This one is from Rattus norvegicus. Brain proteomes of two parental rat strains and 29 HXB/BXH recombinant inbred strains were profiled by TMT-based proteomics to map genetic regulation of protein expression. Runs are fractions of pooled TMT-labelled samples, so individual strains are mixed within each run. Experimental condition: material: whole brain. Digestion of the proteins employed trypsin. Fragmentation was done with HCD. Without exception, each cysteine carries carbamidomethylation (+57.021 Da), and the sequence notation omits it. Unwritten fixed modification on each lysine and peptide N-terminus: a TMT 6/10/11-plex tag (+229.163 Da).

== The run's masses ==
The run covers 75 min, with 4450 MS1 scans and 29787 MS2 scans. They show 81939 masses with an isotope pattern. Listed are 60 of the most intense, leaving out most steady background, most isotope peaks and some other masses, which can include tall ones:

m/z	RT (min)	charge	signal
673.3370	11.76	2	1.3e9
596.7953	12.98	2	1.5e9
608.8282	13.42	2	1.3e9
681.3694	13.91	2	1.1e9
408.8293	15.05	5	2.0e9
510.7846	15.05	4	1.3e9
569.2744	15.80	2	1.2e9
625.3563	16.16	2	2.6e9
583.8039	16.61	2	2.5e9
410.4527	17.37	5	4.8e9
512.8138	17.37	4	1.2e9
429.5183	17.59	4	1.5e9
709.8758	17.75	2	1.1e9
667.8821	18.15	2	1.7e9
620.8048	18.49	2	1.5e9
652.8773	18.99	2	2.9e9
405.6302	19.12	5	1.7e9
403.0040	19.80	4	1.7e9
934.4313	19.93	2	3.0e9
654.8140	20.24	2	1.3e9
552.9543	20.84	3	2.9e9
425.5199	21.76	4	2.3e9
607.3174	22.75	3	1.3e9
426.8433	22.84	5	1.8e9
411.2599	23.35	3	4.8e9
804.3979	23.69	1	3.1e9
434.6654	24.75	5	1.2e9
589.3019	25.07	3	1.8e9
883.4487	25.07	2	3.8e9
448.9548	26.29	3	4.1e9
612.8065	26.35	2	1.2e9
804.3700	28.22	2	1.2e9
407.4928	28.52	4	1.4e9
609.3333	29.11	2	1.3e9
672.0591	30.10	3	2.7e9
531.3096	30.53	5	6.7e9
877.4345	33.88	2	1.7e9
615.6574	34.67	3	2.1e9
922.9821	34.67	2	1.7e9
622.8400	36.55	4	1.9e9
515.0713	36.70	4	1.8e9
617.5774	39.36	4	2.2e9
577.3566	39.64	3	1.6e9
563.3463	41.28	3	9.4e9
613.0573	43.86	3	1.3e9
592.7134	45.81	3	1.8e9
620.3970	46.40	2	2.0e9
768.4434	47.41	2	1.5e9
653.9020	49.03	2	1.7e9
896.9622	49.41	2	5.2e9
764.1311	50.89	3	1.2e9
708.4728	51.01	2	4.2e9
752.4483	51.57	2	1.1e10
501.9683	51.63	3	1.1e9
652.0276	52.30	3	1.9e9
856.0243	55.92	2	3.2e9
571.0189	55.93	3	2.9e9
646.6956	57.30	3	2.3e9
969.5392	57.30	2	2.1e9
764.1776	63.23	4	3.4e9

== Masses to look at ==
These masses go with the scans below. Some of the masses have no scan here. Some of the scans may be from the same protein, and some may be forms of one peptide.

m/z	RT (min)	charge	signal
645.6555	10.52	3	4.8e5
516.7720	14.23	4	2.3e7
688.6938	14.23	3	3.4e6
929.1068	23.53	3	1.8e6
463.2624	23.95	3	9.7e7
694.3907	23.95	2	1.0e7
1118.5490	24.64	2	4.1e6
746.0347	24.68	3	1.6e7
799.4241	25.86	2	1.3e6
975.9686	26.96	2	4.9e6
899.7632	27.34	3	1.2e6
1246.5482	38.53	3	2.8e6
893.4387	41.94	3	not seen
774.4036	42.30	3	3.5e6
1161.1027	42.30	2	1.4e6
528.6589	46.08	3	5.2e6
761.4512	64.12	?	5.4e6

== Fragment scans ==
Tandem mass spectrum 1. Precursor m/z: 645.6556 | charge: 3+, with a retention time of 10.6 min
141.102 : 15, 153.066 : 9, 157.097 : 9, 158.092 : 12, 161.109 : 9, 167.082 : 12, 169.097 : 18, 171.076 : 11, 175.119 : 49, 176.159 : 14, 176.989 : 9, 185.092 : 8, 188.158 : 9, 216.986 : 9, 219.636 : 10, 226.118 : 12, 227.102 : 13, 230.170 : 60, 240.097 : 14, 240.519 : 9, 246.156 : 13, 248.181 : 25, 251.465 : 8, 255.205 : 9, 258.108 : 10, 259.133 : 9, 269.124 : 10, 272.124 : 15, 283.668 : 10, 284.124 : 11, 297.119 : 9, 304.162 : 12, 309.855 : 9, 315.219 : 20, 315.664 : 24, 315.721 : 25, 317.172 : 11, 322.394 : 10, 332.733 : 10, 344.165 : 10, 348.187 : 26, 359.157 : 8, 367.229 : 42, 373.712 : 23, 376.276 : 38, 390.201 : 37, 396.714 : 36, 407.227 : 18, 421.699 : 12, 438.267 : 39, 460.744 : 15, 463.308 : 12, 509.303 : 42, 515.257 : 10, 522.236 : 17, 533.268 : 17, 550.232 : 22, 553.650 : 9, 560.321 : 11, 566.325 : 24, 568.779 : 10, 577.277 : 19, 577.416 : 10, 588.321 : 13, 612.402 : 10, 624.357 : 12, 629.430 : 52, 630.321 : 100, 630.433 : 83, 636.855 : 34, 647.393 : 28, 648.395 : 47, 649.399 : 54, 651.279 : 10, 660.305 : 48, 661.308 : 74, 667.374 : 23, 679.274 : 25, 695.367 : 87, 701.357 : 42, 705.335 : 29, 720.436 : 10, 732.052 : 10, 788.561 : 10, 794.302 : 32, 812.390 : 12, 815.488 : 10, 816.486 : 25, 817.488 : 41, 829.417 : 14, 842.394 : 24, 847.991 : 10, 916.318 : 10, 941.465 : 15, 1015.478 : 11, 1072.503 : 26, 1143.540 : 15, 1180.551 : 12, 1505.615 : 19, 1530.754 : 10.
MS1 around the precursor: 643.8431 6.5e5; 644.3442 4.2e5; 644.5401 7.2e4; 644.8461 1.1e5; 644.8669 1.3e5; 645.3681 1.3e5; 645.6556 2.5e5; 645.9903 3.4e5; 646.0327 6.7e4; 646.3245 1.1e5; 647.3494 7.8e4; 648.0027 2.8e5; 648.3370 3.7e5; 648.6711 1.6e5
Interpreted peaks:
- y1 +R, 175.119
- y2 +E, 304.162
- y5 +ASA, 533.268
- y6 +P, 630.321
- y6++, 315.664
- y7 +A, 701.357
- y8 +Q, 829.417
- y10 +GE, 1015.478
- y11 +G, 1072.503
- y12 +A, 1143.540
- b1 +H, 367.229
- b2 +A, 438.267
- b2++, 219.636
- b3 +A, 509.303
- b4 +G, 566.325
- b4++, 283.668
- b5 +E, 695.367
- b5++, 348.187
- b6++ +P, 396.714
- b8++ +AG, 460.744
- y1-NH3, 158.092
- y5-H2O, 515.257
- y8-NH3, 812.390
- a5, 667.374
- int(PAG), 226.118
- int(AGE-H2O), 240.097
- int(AGE), 258.108
- int(GEP), 284.124
- int(ASAE), 359.157
- whole tag, 230.170
Candidates, best first:
1) HAAGEPAGGEQAPASAER (confidence 99%)
From: APC membrane recruitment protein 2 (Amer2, A0A0G2JWK6)

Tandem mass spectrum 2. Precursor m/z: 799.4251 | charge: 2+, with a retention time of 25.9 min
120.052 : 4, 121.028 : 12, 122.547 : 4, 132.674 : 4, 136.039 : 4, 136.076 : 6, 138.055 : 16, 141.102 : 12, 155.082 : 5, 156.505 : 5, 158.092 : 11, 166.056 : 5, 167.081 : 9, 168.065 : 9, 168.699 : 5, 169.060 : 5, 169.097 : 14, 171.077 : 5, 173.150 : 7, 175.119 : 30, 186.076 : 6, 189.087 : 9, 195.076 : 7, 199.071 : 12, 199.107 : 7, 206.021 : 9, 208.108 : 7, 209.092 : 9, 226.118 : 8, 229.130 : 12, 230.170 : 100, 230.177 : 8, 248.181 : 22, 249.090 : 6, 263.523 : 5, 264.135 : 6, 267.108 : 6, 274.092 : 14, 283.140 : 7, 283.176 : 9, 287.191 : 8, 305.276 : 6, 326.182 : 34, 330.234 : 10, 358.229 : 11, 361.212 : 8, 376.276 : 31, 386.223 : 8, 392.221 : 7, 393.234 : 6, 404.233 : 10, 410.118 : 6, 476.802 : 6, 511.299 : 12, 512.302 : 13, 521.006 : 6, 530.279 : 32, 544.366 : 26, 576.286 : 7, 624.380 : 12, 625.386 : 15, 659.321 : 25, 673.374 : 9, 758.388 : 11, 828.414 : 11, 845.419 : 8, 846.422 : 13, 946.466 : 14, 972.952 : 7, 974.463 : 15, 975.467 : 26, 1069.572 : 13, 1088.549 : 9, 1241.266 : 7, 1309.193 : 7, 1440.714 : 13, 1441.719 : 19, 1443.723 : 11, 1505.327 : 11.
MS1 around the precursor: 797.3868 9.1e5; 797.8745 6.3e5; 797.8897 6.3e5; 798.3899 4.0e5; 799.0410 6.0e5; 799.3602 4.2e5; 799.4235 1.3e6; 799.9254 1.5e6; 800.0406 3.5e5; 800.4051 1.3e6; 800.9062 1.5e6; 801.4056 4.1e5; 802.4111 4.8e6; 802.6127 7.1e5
Interpreted peaks:
- y1 +R, 175.119
- y5, 511.299
- y6 +L, 624.380
- b1 +G, 287.191
- b2 +A, 358.229
- b4 +GD, 530.279
- b5 +E, 659.321
- b6 +V, 758.388
- b7 +S, 845.419
- b8 +E, 974.463
- y1-NH3, 158.092
- y2-NH3, 229.130
- y3-NH3, 326.182
- a2, 330.234
- a8, 946.466
- whole tag, 230.170
Candidates, best first:
1) GAGDEVSELPAPAR (confidence 99%)
From: CACN subunit beta associated regulatory protein (Cbarp, F1MAS1)

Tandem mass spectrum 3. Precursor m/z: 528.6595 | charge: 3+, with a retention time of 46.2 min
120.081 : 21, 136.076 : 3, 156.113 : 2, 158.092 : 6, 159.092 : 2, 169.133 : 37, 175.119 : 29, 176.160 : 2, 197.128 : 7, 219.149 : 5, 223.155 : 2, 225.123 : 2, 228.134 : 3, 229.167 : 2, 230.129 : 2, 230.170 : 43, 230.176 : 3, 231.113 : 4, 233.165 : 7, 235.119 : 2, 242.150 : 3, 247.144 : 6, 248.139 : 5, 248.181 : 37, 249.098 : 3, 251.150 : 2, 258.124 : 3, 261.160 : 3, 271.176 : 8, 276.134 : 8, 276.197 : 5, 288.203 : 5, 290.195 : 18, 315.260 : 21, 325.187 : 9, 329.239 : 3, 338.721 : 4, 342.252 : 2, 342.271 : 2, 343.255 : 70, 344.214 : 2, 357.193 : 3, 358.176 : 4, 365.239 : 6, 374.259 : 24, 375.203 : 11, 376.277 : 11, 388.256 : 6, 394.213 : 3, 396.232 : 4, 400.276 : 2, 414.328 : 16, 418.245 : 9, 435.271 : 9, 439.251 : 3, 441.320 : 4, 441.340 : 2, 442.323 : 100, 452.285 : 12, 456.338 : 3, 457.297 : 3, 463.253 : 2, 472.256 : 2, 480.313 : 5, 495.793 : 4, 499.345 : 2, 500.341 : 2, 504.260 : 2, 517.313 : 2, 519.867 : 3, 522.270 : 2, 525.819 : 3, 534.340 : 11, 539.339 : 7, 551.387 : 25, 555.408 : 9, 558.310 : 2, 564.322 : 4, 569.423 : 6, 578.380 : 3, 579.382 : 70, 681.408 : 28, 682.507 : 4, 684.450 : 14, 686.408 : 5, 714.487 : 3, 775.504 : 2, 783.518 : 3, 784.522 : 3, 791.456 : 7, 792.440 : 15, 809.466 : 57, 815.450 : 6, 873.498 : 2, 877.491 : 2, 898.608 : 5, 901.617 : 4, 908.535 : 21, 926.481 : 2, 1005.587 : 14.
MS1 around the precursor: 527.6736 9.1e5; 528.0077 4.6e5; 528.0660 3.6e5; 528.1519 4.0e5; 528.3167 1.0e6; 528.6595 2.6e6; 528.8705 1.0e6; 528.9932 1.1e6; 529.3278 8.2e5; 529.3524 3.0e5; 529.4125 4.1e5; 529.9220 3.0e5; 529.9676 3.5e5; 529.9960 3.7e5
Interpreted peaks:
- y1 +R, 175.119
- y2 +L, 288.203
- y3 +F, 435.271
- y4 +V, 534.340
- y5 +F, 681.408
- y6 +Q, 809.466
- y7 +V, 908.535
- y8 +P, 1005.587
- b1 +L, 343.255
- b2 +V, 442.323
- b3 +H, 579.382
- b3++, 290.195
- b4++ +P, 338.721
- b5 +V, 775.504
- b5++, 388.256
- b6++ +Q, 452.285
- b7++ +F, 525.819
- y1-NH3, 158.092
- y2-NH3, 271.176
- y3-NH3, 418.245
- y4-NH3, 517.313
- y6-NH3, 792.440
- a1, 315.260
- a2, 414.328
- a3, 551.387
- int(PV-CO), 169.133
- int(PV), 197.128
- int(FV-CO), 219.149
- int(VQ), 228.134
- int(FL-CO), 233.165
- int(HP), 235.119
- int(FV), 247.144
- int(QF-CO), 248.139
- int(FL), 261.160
- int(QF), 276.134
- int(PVQ), 325.187
- int(VQF), 375.203
- int(FVF), 394.213
- int(PVQF), 472.256
- int(QFVF), 522.270
- Imm-F, 120.081
- whole tag, 230.170
Candidates, best first:
1) LVHPVQFVFLR (confidence 99%)
From: GDP-Man:Man(3)GlcNAc(2)-PP-Dol alpha-1,2-mannosyltransferase (Alg11, A6IW88)

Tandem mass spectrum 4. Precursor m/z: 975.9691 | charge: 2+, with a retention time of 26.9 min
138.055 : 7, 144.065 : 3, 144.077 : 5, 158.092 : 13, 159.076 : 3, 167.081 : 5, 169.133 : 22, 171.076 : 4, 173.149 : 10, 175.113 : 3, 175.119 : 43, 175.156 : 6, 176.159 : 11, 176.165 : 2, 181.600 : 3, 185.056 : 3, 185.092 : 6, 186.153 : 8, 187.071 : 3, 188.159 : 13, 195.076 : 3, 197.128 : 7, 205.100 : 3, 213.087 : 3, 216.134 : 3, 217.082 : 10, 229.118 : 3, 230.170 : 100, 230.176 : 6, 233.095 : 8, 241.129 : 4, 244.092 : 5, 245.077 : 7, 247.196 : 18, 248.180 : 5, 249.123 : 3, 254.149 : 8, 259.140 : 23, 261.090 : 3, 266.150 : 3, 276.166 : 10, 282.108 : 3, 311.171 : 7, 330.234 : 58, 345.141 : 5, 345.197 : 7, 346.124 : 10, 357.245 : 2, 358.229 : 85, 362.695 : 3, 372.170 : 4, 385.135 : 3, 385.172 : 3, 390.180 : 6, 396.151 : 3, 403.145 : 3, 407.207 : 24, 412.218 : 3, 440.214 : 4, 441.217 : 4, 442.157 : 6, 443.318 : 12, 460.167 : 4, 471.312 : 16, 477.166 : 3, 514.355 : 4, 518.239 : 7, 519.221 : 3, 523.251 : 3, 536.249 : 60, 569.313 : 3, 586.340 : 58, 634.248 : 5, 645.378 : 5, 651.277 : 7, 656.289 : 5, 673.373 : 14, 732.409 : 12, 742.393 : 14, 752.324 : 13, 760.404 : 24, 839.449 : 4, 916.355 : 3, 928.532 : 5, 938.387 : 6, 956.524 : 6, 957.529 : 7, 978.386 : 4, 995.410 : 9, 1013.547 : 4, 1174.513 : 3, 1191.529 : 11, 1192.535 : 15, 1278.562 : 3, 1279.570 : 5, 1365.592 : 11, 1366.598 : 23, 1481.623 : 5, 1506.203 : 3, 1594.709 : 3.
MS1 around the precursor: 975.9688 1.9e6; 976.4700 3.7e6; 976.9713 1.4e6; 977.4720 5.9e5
Interpreted peaks:
- y1 +R, 175.119
- y2 +T, 276.166
- y3 +M, 407.207
- y4 +E, 536.249
- y5 +D, 651.277
- y6 +T, 752.324
- y8 +GE, 938.387
- y9 +G, 995.410
- y11 +PV, 1191.529
- y12 +S, 1278.562
- y13 +S, 1365.592
- b1 +Q, 358.229
- b2 +I, 471.312
- b3 +D, 586.340
- b4 +S, 673.373
- b5 +S, 760.404
- b7 +PV, 956.524
- b8 +G, 1013.547
- y1-NH3, 158.092
- y2-NH3, 259.140
- y3-NH3, 390.180
- y4-H2O, 518.239
- y4-NH3, 519.221
- y5-NH3, 634.248
- y9-NH3, 978.386
- y11-NH3, 1174.513
- b3-NH3, 569.313
- b5-H2O, 742.393
- b6-H2O, 839.449
- a1, 330.234
- a2, 443.318
- a4, 645.378
- a5, 732.409
- a7, 928.532
- int(GE-CO), 159.076
- int(SP-H2O), 167.081
- int(PV-CO), 169.133
- int(SP), 185.092
- int(GE), 187.071
- int(PV), 197.128
- int(MT-CO), 205.100
- int(TD), 217.082
- int(ID), 229.118
- int(MT), 233.095
- int(GGE), 244.092
- int(DE), 245.077
- int(PVG), 254.149
- int(EM), 261.090
- int(PVGG), 311.171
- int(GGET), 345.141
- int(ETD), 346.124
- int(GETD), 403.145
- int(PVGGE), 440.214
- int(TDEM), 477.166
- whole tag, 230.170
- b7 13C, 957.529
- y11 13C, 1192.535
Candidates, best first:
1) QIDSSPVGGETDEMTR (confidence 99%)
From: Protein transport protein sec16 (Sec16a, A0A8I5ZTA3)

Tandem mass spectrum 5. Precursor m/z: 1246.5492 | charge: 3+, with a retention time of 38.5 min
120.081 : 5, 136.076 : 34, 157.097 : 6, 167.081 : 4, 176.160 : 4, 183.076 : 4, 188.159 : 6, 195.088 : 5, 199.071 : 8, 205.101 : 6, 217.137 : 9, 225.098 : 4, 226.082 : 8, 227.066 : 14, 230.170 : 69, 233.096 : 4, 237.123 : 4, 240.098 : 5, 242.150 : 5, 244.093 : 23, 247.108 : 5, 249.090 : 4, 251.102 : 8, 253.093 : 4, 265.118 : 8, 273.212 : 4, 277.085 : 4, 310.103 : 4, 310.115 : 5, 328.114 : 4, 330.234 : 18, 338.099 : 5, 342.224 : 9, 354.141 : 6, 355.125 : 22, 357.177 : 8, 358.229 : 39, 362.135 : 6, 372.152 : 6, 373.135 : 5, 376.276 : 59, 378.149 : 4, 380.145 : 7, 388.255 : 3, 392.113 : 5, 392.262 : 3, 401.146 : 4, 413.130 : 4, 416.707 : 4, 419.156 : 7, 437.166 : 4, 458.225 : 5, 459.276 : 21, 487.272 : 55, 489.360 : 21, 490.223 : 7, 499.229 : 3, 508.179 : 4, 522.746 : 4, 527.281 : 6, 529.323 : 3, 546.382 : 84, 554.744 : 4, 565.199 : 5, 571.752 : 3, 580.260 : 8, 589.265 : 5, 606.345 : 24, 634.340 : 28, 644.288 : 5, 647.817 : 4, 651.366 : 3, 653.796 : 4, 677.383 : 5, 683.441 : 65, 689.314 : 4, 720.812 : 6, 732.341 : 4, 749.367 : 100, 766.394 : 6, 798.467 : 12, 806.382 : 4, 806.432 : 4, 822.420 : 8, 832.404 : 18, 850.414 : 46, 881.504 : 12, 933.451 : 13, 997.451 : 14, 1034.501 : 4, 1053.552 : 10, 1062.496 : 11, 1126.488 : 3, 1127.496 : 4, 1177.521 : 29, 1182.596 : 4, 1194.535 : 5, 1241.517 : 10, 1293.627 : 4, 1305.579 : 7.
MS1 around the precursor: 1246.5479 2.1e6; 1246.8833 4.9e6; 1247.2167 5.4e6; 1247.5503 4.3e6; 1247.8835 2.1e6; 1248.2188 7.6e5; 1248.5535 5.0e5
Interpreted peaks:
- y1 +K, 376.276
- y2 +L, 489.360
- y3 +G, 546.382
- y4 +H, 683.441
- y4++, 342.224
- y5 +D, 798.467
- b1 +Q, 358.229
- b2 +E, 487.272
- b3 +F, 634.340
- b4 +D, 749.367
- b5 +T, 850.414
- b6 +M(+15.99), 997.451
- b7 +E, 1126.488
- b8 +D, 1241.517
- y6-CH4SO, 881.504
- y8-CH4SO, 1053.552
- y9-CH4SO, 1182.596
- b4-NH3, 732.341
- b5-H2O, 832.404
- b6-CH4SO, 933.451
- b7-CH4SO, 1062.496
- b8-CH4SO, 1177.521
- b9-CH4SO, 1305.579
- a1, 330.234
- a2, 459.276
- a3, 606.345
- a5, 822.420
- int(HG), 195.088
- int(TM-CO), 205.101
- int(DH-CO), 225.098
- int(TM), 233.096
- int(YT-CO), 237.123
- int(LQ), 242.150
- int(DQ), 244.093
- int(YT-H2O), 247.108
- int(TM(+15.99)), 249.090
- int(DH), 253.093
- int(YT), 265.118
- int(M(+15.99)E), 277.085
- int(DHG), 310.115
- int(EDQ-H2O), 355.125
- int(LQD), 357.177
- int(DYT-H2O), 362.135
- int(QDQ), 372.152
- int(EDQ), 373.135
- int(DYT), 380.145
- int(M(+15.99)ED), 392.113
- int(GDYT), 437.166
- Imm-F, 120.081
- Imm-Y, 136.076
- whole tag, 230.170
- b7 13C, 1127.496
Candidates, best first:
1) QEFDTM(+15.99)EDQAGDYTMLQDQEGDM(+15.99)DHGLK (confidence 45%)
2) QEFDTM(+15.99)EDQAGDYTM(+15.99)LQDQEGDMDHGLK (confidence 40%)
From: Microtubule-associated protein tau (Mapt, P19332)

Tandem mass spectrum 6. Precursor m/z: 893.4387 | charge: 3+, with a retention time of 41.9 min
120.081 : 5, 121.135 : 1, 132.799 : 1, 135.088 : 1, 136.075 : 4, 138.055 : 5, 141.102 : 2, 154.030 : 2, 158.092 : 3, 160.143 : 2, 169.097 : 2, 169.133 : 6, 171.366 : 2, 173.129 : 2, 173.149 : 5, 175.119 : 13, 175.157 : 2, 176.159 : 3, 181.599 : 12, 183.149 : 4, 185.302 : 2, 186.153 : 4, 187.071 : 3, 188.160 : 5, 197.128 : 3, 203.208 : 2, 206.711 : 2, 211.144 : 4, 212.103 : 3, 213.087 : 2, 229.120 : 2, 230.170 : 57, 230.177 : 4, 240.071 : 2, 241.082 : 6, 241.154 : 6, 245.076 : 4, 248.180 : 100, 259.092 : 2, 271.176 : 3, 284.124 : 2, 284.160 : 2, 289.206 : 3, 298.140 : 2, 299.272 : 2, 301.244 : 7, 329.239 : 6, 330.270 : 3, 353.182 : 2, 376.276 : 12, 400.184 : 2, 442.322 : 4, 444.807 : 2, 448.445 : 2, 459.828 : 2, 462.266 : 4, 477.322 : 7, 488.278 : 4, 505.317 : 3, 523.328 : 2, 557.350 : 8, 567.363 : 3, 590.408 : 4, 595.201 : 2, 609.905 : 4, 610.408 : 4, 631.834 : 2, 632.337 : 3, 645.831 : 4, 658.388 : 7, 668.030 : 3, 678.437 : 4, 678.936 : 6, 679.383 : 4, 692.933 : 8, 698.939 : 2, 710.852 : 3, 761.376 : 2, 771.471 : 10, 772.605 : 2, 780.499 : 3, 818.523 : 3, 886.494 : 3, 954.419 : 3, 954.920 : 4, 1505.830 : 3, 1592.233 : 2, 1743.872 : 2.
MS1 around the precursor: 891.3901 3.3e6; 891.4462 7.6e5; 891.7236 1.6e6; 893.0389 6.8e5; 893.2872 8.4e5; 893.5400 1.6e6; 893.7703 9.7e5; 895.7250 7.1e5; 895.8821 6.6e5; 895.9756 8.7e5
Interpreted peaks:
- y1 +R, 175.119
- y4 +SSI, 462.266
- y6 +PV, 658.388
- y7 +L, 771.471
- y8 +D, 886.494
- b1 +V, 329.239
- b2 +I, 442.322
- b3 +D, 557.350
- b6++ +RFD, 488.278
- b9++ +EGE, 645.831
- b14++, 954.419
- y1-NH3, 158.092
- y2-NH3, 271.176
- a1, 301.244
- Imm-F, 120.081
- whole tag, 230.170
- b14++ 13C, 954.920
Candidates, best first:
1) VIDRFDEGEEEEDDLPVSSIR (confidence 99%)
From: Protein AATF (Aatf, Q9QYW0)

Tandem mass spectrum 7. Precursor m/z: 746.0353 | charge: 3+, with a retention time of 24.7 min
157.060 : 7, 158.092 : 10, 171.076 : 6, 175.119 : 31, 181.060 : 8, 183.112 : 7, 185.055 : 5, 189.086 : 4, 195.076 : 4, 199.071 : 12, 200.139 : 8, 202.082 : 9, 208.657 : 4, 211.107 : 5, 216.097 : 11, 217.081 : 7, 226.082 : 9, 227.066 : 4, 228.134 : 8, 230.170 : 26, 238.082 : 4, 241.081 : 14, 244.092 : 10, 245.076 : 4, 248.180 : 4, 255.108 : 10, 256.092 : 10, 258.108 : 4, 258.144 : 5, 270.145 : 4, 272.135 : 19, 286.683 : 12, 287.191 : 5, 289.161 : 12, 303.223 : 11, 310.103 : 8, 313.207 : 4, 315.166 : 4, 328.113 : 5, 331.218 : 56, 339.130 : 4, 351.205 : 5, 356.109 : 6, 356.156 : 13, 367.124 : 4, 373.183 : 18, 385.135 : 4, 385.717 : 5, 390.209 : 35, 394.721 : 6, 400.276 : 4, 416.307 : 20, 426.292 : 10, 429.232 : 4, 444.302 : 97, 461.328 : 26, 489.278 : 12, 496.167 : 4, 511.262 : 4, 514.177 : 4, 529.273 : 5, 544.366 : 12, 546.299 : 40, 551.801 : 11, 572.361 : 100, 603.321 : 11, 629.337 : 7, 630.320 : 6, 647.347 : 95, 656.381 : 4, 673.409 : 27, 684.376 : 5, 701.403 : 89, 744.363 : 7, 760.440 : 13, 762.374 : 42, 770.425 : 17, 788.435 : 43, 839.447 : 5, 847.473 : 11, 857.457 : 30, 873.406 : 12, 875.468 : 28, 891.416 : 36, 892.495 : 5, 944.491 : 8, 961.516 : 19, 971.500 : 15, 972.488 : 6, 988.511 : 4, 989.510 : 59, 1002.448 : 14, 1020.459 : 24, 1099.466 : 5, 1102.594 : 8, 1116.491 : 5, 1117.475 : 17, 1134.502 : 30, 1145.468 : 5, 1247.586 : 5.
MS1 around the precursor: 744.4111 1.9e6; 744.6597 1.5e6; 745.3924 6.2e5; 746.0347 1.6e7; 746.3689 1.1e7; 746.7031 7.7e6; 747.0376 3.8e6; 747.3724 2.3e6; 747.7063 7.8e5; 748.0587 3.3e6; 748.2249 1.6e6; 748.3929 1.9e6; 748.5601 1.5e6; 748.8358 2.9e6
Interpreted peaks:
- y1 +R, 175.119
- y2 +N, 289.161
- y3 +T, 390.209
- y4 +V, 489.278
- y5 +G, 546.299
- y6 +T, 647.347
- y7 +D, 762.374
- y8 +E, 891.416
- y9 +E, 1020.459
- y10 +N, 1134.502
- y11 +L, 1247.586
- b1 +T, 331.218
- b2 +I, 444.302
- b3 +Q, 572.361
- b4 +E, 701.403
- b5 +S, 788.435
- b6 +S, 875.468
- b7 +N, 989.510
- b8 +L, 1102.594
- y1-NH3, 158.092
- y2-NH3, 272.135
- y3-NH3, 373.183
- y5-NH3, 529.273
- y6-H2O, 629.337
- y6-NH3, 630.320
- y7-H2O, 744.363
- y8-H2O, 873.406
- y9-H2O, 1002.448
- y10-H2O, 1116.491
- y10-NH3, 1117.475
- b2-H2O, 426.292
- b4-NH3, 684.376
- b5-H2O, 770.425
- b6-H2O, 857.457
- b7-H2O, 971.500
- b7-NH3, 972.488
- a1, 303.223
- a2, 416.307
- a3, 544.366
- a4, 673.409
- a5, 760.440
- a6, 847.473
- a7, 961.516
- int(ES-CO), 189.086
- int(ES-H2O), 199.071
- int(NL-CO), 200.139
- int(SN), 202.082
- int(TN), 216.097
- int(ES), 217.081
- int(NE-H2O), 226.082
- int(ED-H2O), 227.066
- int(NL), 228.134
- int(NE), 244.092
- int(ED), 245.076
- int(QE), 258.108
- int(TGV), 258.144
- int(SNL), 315.166
- whole tag, 230.170
Candidates, best first:
1) TIQESSNLNEEDTGVTNR (confidence 99%)
From: Rho GTPase-activating protein 21 (Arhgap21, A0A8I6GDA1)

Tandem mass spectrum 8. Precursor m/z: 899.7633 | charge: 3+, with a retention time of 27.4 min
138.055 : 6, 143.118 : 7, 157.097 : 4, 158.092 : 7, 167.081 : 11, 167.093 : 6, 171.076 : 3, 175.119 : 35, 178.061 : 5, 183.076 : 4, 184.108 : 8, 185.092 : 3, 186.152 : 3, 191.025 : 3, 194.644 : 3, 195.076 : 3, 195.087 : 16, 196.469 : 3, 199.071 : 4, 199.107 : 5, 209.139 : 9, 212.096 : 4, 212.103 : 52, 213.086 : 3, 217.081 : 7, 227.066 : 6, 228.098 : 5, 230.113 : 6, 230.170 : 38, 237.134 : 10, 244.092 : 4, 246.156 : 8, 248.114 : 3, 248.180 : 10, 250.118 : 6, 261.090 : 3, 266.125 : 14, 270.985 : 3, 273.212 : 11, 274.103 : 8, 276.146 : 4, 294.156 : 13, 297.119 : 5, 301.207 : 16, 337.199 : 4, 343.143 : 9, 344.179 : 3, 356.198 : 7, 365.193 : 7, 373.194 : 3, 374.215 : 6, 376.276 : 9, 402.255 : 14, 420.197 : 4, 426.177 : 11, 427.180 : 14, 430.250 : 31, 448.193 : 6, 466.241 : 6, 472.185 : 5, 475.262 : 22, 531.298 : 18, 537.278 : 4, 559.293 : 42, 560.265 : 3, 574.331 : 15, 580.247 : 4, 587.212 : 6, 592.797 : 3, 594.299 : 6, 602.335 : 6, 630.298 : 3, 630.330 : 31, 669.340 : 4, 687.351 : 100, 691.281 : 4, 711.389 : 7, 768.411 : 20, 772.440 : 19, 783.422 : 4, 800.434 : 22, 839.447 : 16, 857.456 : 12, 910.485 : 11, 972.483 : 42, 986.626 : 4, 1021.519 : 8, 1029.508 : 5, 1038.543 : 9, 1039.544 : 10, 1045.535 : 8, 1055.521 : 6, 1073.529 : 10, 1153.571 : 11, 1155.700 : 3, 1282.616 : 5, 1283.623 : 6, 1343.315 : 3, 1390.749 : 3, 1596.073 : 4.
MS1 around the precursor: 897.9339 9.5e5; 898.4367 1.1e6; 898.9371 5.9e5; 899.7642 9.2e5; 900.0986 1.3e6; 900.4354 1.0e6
Interpreted peaks:
- y1 +R, 175.119
- y2 +A, 246.156
- y3 +Q, 374.215
- y4 +T, 475.262
- y5 +V, 574.331
- y6 +H, 711.389
- y6++, 356.198
- y7 +G, 768.411
- y8 +A, 839.447
- y9 +A, 910.485
- y10 +Q, 1038.543
- y11 +D, 1153.571
- y12 +E, 1282.616
- b1 +A, 301.207
- b2 +E, 430.250
- b3 +E, 559.293
- b4 +A, 630.330
- b5 +G, 687.351
- b6 +I, 800.434
- b7 +G, 857.456
- b8 +D, 972.483
- b9 +T, 1073.529
- y1-NH3, 158.092
- y10-NH3, 1021.519
- b5-H2O, 669.340
- b9-H2O, 1055.521
- a1, 273.212
- a2, 402.255
- a3, 531.298
- a4, 602.335
- a6, 772.440
- a9, 1045.535
- int(GH-CO), 167.093
- int(PN-CO), 184.108
- int(GH), 195.087
- int(DT-H2O), 199.071
- int(TP), 199.107
- int(HV-CO), 209.139
- int(PN), 212.103
- int(DT), 217.081
- int(TQ), 230.113
- int(HV), 237.134
- int(DQ), 244.092
- int(ME), 261.090
- int(AGH), 266.125
- int(GDT), 274.103
- int(GHV), 294.156
- int(PNM), 343.143
- int(AGHV), 365.193
- int(HVTQ), 466.241
- int(PNME), 472.185
- int(PNMED), 587.212
- whole tag, 230.170
- y10 13C, 1039.544
- y12 13C, 1283.623
Candidates, best first:
1) AEEAGIGDTPNMEDQAAGHVTQAR (confidence 99%)
From: a variant or close relative of Microtubule-associated protein tau (Mapt, P19332)

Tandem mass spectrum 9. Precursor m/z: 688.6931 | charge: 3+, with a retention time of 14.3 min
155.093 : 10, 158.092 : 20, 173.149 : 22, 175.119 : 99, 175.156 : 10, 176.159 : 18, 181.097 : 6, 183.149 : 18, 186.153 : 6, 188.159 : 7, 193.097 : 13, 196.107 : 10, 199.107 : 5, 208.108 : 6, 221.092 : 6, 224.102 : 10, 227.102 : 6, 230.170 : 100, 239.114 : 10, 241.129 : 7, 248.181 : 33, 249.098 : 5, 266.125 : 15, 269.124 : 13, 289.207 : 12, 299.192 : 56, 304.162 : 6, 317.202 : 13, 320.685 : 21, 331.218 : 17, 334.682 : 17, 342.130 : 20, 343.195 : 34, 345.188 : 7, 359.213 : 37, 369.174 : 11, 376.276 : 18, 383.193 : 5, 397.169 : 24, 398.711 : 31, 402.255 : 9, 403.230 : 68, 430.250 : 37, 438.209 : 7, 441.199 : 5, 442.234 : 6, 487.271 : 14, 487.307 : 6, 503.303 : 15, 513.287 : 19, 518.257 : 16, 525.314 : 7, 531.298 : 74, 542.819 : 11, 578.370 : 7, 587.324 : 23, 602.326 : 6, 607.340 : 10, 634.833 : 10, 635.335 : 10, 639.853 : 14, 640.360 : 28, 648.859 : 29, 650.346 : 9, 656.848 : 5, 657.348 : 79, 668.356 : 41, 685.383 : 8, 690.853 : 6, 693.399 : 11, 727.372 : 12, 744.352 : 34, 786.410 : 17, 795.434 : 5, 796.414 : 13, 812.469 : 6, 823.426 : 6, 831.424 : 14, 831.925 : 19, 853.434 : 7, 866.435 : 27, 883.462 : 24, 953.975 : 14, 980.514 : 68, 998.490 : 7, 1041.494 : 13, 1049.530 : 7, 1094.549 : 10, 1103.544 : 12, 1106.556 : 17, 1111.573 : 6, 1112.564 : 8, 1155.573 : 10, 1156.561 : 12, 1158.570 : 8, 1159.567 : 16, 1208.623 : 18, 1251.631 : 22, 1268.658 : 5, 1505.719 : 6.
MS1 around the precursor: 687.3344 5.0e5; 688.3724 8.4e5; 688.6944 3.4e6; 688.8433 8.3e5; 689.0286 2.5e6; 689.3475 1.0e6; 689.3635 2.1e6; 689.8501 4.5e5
Interpreted peaks:
- y1 +R, 175.119
- y2 +E, 304.162
- y3 +V, 403.230
- y4 +D, 518.257
- y6 +PE, 744.352
- y11, 1268.658
- y11++, 634.833
- y15++, 853.434
- b1 +E, 359.213
- b2 +A, 430.250
- b3 +T, 531.298
- b4 +H, 668.356
- b4++, 334.682
- b5 +Q, 796.414
- b5++, 398.711
- b13++, 831.424
- y1-NH3, 158.092
- y9-NH3, 1041.494
- y11-NH3, 1251.631
- b3-H2O, 513.287
- b4-H2O, 650.346
- a1, 331.218
- a2, 402.255
- a3, 503.303
- a4, 640.360
- int(PED), 342.130
- int(ATHQ), 438.209
- int(PEDV), 441.199
- int(PLGTR), 525.314
- whole tag, 230.170
- y11++ 13C, 635.335
- b13++ 13C, 831.925
Candidates, best first:
1) EATHQPLGTRPEDVER (confidence 99%)
From: Microtubule-associated protein tau (Mapt, P19332)

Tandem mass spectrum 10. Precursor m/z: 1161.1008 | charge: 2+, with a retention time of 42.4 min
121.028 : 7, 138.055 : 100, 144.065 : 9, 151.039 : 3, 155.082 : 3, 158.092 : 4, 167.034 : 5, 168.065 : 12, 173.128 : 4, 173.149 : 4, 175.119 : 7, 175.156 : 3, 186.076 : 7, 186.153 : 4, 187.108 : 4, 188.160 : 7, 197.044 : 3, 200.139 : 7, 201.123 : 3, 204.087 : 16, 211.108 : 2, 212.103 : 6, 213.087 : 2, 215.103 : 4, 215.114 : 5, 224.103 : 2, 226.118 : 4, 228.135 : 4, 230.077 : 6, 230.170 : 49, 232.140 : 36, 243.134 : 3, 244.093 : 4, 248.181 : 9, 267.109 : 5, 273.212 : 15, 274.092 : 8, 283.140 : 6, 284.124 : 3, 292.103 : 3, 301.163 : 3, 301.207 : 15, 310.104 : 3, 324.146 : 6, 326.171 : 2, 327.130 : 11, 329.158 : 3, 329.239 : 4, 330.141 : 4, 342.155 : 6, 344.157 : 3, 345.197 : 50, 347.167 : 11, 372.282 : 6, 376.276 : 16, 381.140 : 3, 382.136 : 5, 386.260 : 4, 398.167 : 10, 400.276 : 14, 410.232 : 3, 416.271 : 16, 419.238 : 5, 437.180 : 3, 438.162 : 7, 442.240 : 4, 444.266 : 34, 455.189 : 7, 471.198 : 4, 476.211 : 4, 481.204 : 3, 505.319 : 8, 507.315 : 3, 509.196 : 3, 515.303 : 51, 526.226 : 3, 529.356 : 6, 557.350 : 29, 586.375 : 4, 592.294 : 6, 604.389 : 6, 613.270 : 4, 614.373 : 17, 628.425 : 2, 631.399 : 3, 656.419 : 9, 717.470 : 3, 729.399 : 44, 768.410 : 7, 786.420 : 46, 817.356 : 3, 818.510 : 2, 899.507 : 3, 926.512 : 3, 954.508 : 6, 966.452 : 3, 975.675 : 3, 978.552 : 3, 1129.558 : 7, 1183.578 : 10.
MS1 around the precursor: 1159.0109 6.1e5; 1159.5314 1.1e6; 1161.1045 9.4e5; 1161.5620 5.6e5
Interpreted peaks:
- y1 +K, 376.276
- y2 +E, 505.319
- y3 +V, 604.389
- y4 +L, 717.470
- y6 +CT, 978.552
- b1 +D, 345.197
- b2 +V, 444.266
- b3 +I, 557.350
- b4 +V, 656.419
- b6 +QD, 899.507
- b8 +DD, 1129.558
- y3-H2O, 586.375
- a2, 416.271
- a3, 529.356
- a4, 628.425
- whole tag, 230.170
Candidates, best first:
1) DVIVQDDDVDCTLVEK (confidence 99%)
From: Protein kinase C gamma type (Prkcg, P63319)

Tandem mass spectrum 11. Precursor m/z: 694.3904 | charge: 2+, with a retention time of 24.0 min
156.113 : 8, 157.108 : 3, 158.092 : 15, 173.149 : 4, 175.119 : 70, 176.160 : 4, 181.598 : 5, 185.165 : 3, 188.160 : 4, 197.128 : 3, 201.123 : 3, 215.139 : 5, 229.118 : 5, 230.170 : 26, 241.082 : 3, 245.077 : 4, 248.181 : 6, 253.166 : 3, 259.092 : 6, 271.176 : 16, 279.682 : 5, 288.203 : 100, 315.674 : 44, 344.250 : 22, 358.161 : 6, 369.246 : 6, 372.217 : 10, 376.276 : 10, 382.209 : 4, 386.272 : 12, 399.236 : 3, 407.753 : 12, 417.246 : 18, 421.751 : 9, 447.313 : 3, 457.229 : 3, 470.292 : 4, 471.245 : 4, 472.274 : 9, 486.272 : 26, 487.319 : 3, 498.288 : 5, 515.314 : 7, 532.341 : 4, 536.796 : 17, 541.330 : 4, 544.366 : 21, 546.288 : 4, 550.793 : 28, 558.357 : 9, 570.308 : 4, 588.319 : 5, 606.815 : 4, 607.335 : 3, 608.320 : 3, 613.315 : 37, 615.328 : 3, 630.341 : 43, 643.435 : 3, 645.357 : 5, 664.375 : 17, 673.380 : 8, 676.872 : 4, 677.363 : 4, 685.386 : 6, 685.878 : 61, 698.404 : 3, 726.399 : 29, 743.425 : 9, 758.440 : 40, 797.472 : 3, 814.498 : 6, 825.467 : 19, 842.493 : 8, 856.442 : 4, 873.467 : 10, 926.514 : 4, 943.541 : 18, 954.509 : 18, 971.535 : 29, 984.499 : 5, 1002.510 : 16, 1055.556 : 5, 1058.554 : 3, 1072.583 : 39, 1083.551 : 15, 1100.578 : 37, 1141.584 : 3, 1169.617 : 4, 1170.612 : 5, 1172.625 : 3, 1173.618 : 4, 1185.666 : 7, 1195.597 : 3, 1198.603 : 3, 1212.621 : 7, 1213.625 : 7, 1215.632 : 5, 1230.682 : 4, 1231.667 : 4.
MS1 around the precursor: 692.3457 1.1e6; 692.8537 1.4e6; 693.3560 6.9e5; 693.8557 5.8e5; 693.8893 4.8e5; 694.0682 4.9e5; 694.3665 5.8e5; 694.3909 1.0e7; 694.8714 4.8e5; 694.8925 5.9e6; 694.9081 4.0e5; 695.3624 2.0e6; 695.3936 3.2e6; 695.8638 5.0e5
Interpreted peaks:
- y1 +R, 175.119
- y2 +I, 288.203
- y3 +E, 417.246
- y4 +E, 546.288
- y5 +V, 645.357
- y6 +L, 758.440
- y7 +D, 873.467
- y8 +E, 1002.510
- b1 +R, 386.272
- b2 +E, 515.314
- b3 +D, 630.341
- b4 +L, 743.425
- b4++, 372.217
- b5 +V, 842.493
- b5++, 421.751
- b6 +E, 971.535
- b6++, 486.272
- b7 +E, 1100.578
- b7++, 550.793
- b8++ +I, 607.335
- y1-H2O, 157.108
- y1-NH3, 158.092
- y2-NH3, 271.176
- y3-H2O, 399.236
- y7-NH3, 856.442
- y8-H2O, 984.499
- b2-NH3, 498.288
- b3-NH3, 613.315
- b4-NH3, 726.399
- b5-NH3, 825.467
- b6-NH3, 954.509
- b7-NH3, 1083.551
- a2, 487.319
- a5, 814.498
- a6, 943.541
- a7, 1072.583
- parent-H2O++, 685.386
- parent-NH3++, 685.878
- int(DL-CO), 201.123
- int(DL), 229.118
- int(EE-H2O), 241.082
- int(ED), 245.077
- int(EE), 259.092
- int(EDL), 358.161
- int(EDLV), 457.229
- int(LVEE), 471.245
- whole tag, 230.170
Candidates, best first:
1) REDLVEEIR (confidence 99%)
From: Histidine--tRNA ligase, cytoplasmic (Hars1, Q4QQV4)

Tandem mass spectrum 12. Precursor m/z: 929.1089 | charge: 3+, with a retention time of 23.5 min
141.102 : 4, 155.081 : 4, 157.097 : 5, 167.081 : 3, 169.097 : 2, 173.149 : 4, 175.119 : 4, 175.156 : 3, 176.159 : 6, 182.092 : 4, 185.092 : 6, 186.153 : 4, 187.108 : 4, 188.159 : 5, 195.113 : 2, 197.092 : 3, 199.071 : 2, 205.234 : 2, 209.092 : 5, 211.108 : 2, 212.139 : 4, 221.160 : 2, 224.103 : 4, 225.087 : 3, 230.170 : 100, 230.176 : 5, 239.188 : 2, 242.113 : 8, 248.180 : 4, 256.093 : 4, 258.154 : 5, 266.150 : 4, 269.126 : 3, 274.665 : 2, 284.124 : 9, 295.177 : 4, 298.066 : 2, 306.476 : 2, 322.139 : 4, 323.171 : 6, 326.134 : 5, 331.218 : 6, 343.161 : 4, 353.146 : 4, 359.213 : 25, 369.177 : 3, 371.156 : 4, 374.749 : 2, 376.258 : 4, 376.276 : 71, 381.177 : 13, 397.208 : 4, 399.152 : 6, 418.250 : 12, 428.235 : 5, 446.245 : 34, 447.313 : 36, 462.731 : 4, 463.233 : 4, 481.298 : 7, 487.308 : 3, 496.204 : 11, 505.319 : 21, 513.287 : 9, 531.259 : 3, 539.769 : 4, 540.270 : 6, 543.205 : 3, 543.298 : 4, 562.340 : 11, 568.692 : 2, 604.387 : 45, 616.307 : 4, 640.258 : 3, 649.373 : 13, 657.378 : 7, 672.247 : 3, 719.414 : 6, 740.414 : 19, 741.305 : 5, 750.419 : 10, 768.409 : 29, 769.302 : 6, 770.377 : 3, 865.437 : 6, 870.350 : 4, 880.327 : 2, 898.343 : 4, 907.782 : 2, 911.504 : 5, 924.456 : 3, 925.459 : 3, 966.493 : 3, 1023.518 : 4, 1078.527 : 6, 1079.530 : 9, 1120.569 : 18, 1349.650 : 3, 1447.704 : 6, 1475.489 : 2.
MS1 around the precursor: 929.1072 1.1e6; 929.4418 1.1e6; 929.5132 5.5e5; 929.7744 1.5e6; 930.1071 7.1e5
Interpreted peaks:
- y1 +K, 376.276
- y2 +A, 447.313
- y3 +D, 562.340
- y4 +S, 649.373
- y5 +T, 750.419
- y7 +SE, 966.493
- y8 +G, 1023.518
- y9 +P, 1120.569
- b1 +E, 359.213
- b2 +S, 446.245
- b3 +P, 543.298
- b5 +PQ, 768.409
- y10-H2O++, 616.307
- b2-H2O, 428.235
- a1, 331.218
- a2, 418.250
- a5, 740.414
- int(PGS-H2O), 224.103
- int(PGS), 242.113
- int(PPA), 266.150
- int(PAD), 284.124
- int(PPQ), 323.171
- int(EPGS), 371.156
- int(PPAD), 381.177
- int(PADD), 399.152
- int(PPADD), 496.204
- int(PADDGS), 543.205
- whole tag, 230.170
Candidates, best first:
1) ESPPQPPADDGSEEPGSETSDAK (confidence 99%)
From: Microtubule-associated protein tau (Mapt, P19332)

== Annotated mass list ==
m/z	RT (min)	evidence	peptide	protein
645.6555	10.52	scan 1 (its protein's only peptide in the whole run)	HAAGEPAGGEQAPASAER	Amer2 (rests on one peptide)
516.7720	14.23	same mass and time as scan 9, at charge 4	EATHQPLGTRPEDVER	Mapt
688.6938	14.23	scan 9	EATHQPLGTRPEDVER	Mapt
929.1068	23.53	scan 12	ESPPQPPADDGSEEPGSETSDAK	Mapt
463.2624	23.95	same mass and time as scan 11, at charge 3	REDLVEEIR	Hars1
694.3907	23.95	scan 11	REDLVEEIR	Hars1
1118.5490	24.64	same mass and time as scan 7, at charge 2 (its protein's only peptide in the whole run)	TIQESSNLNEEDTGVTNR	Arhgap21 (rests on one peptide)
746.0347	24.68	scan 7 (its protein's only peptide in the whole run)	TIQESSNLNEEDTGVTNR	Arhgap21 (rests on one peptide)
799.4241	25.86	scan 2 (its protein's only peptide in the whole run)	GAGDEVSELPAPAR	Cbarp (rests on one peptide)
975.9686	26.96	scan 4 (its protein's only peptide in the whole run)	QIDSSPVGGETDEMTR	Sec16a (rests on one peptide)
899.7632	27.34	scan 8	AEEAGIGDTPNMEDQAAGHVTQAR	a variant or close relative of Mapt
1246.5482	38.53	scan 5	QEFDTM(+15.99)EDQAGDYTMLQDQEGDM(+15.99)DHGLK (site uncertain)	Mapt
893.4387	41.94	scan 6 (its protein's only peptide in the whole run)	VIDRFDEGEEEEDDLPVSSIR	Aatf (rests on one peptide)
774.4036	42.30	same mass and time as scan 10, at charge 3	DVIVQDDDVDCTLVEK	Prkcg
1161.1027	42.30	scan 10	DVIVQDDDVDCTLVEK	Prkcg
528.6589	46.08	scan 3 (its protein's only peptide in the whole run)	LVHPVQFVFLR	Alg11 (rests on one peptide)
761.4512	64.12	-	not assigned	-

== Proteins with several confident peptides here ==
- Scans 5, 8, 9 and 12: 4 peptides of Microtubule-associated protein tau (Mapt, P19332) or of its close relatives.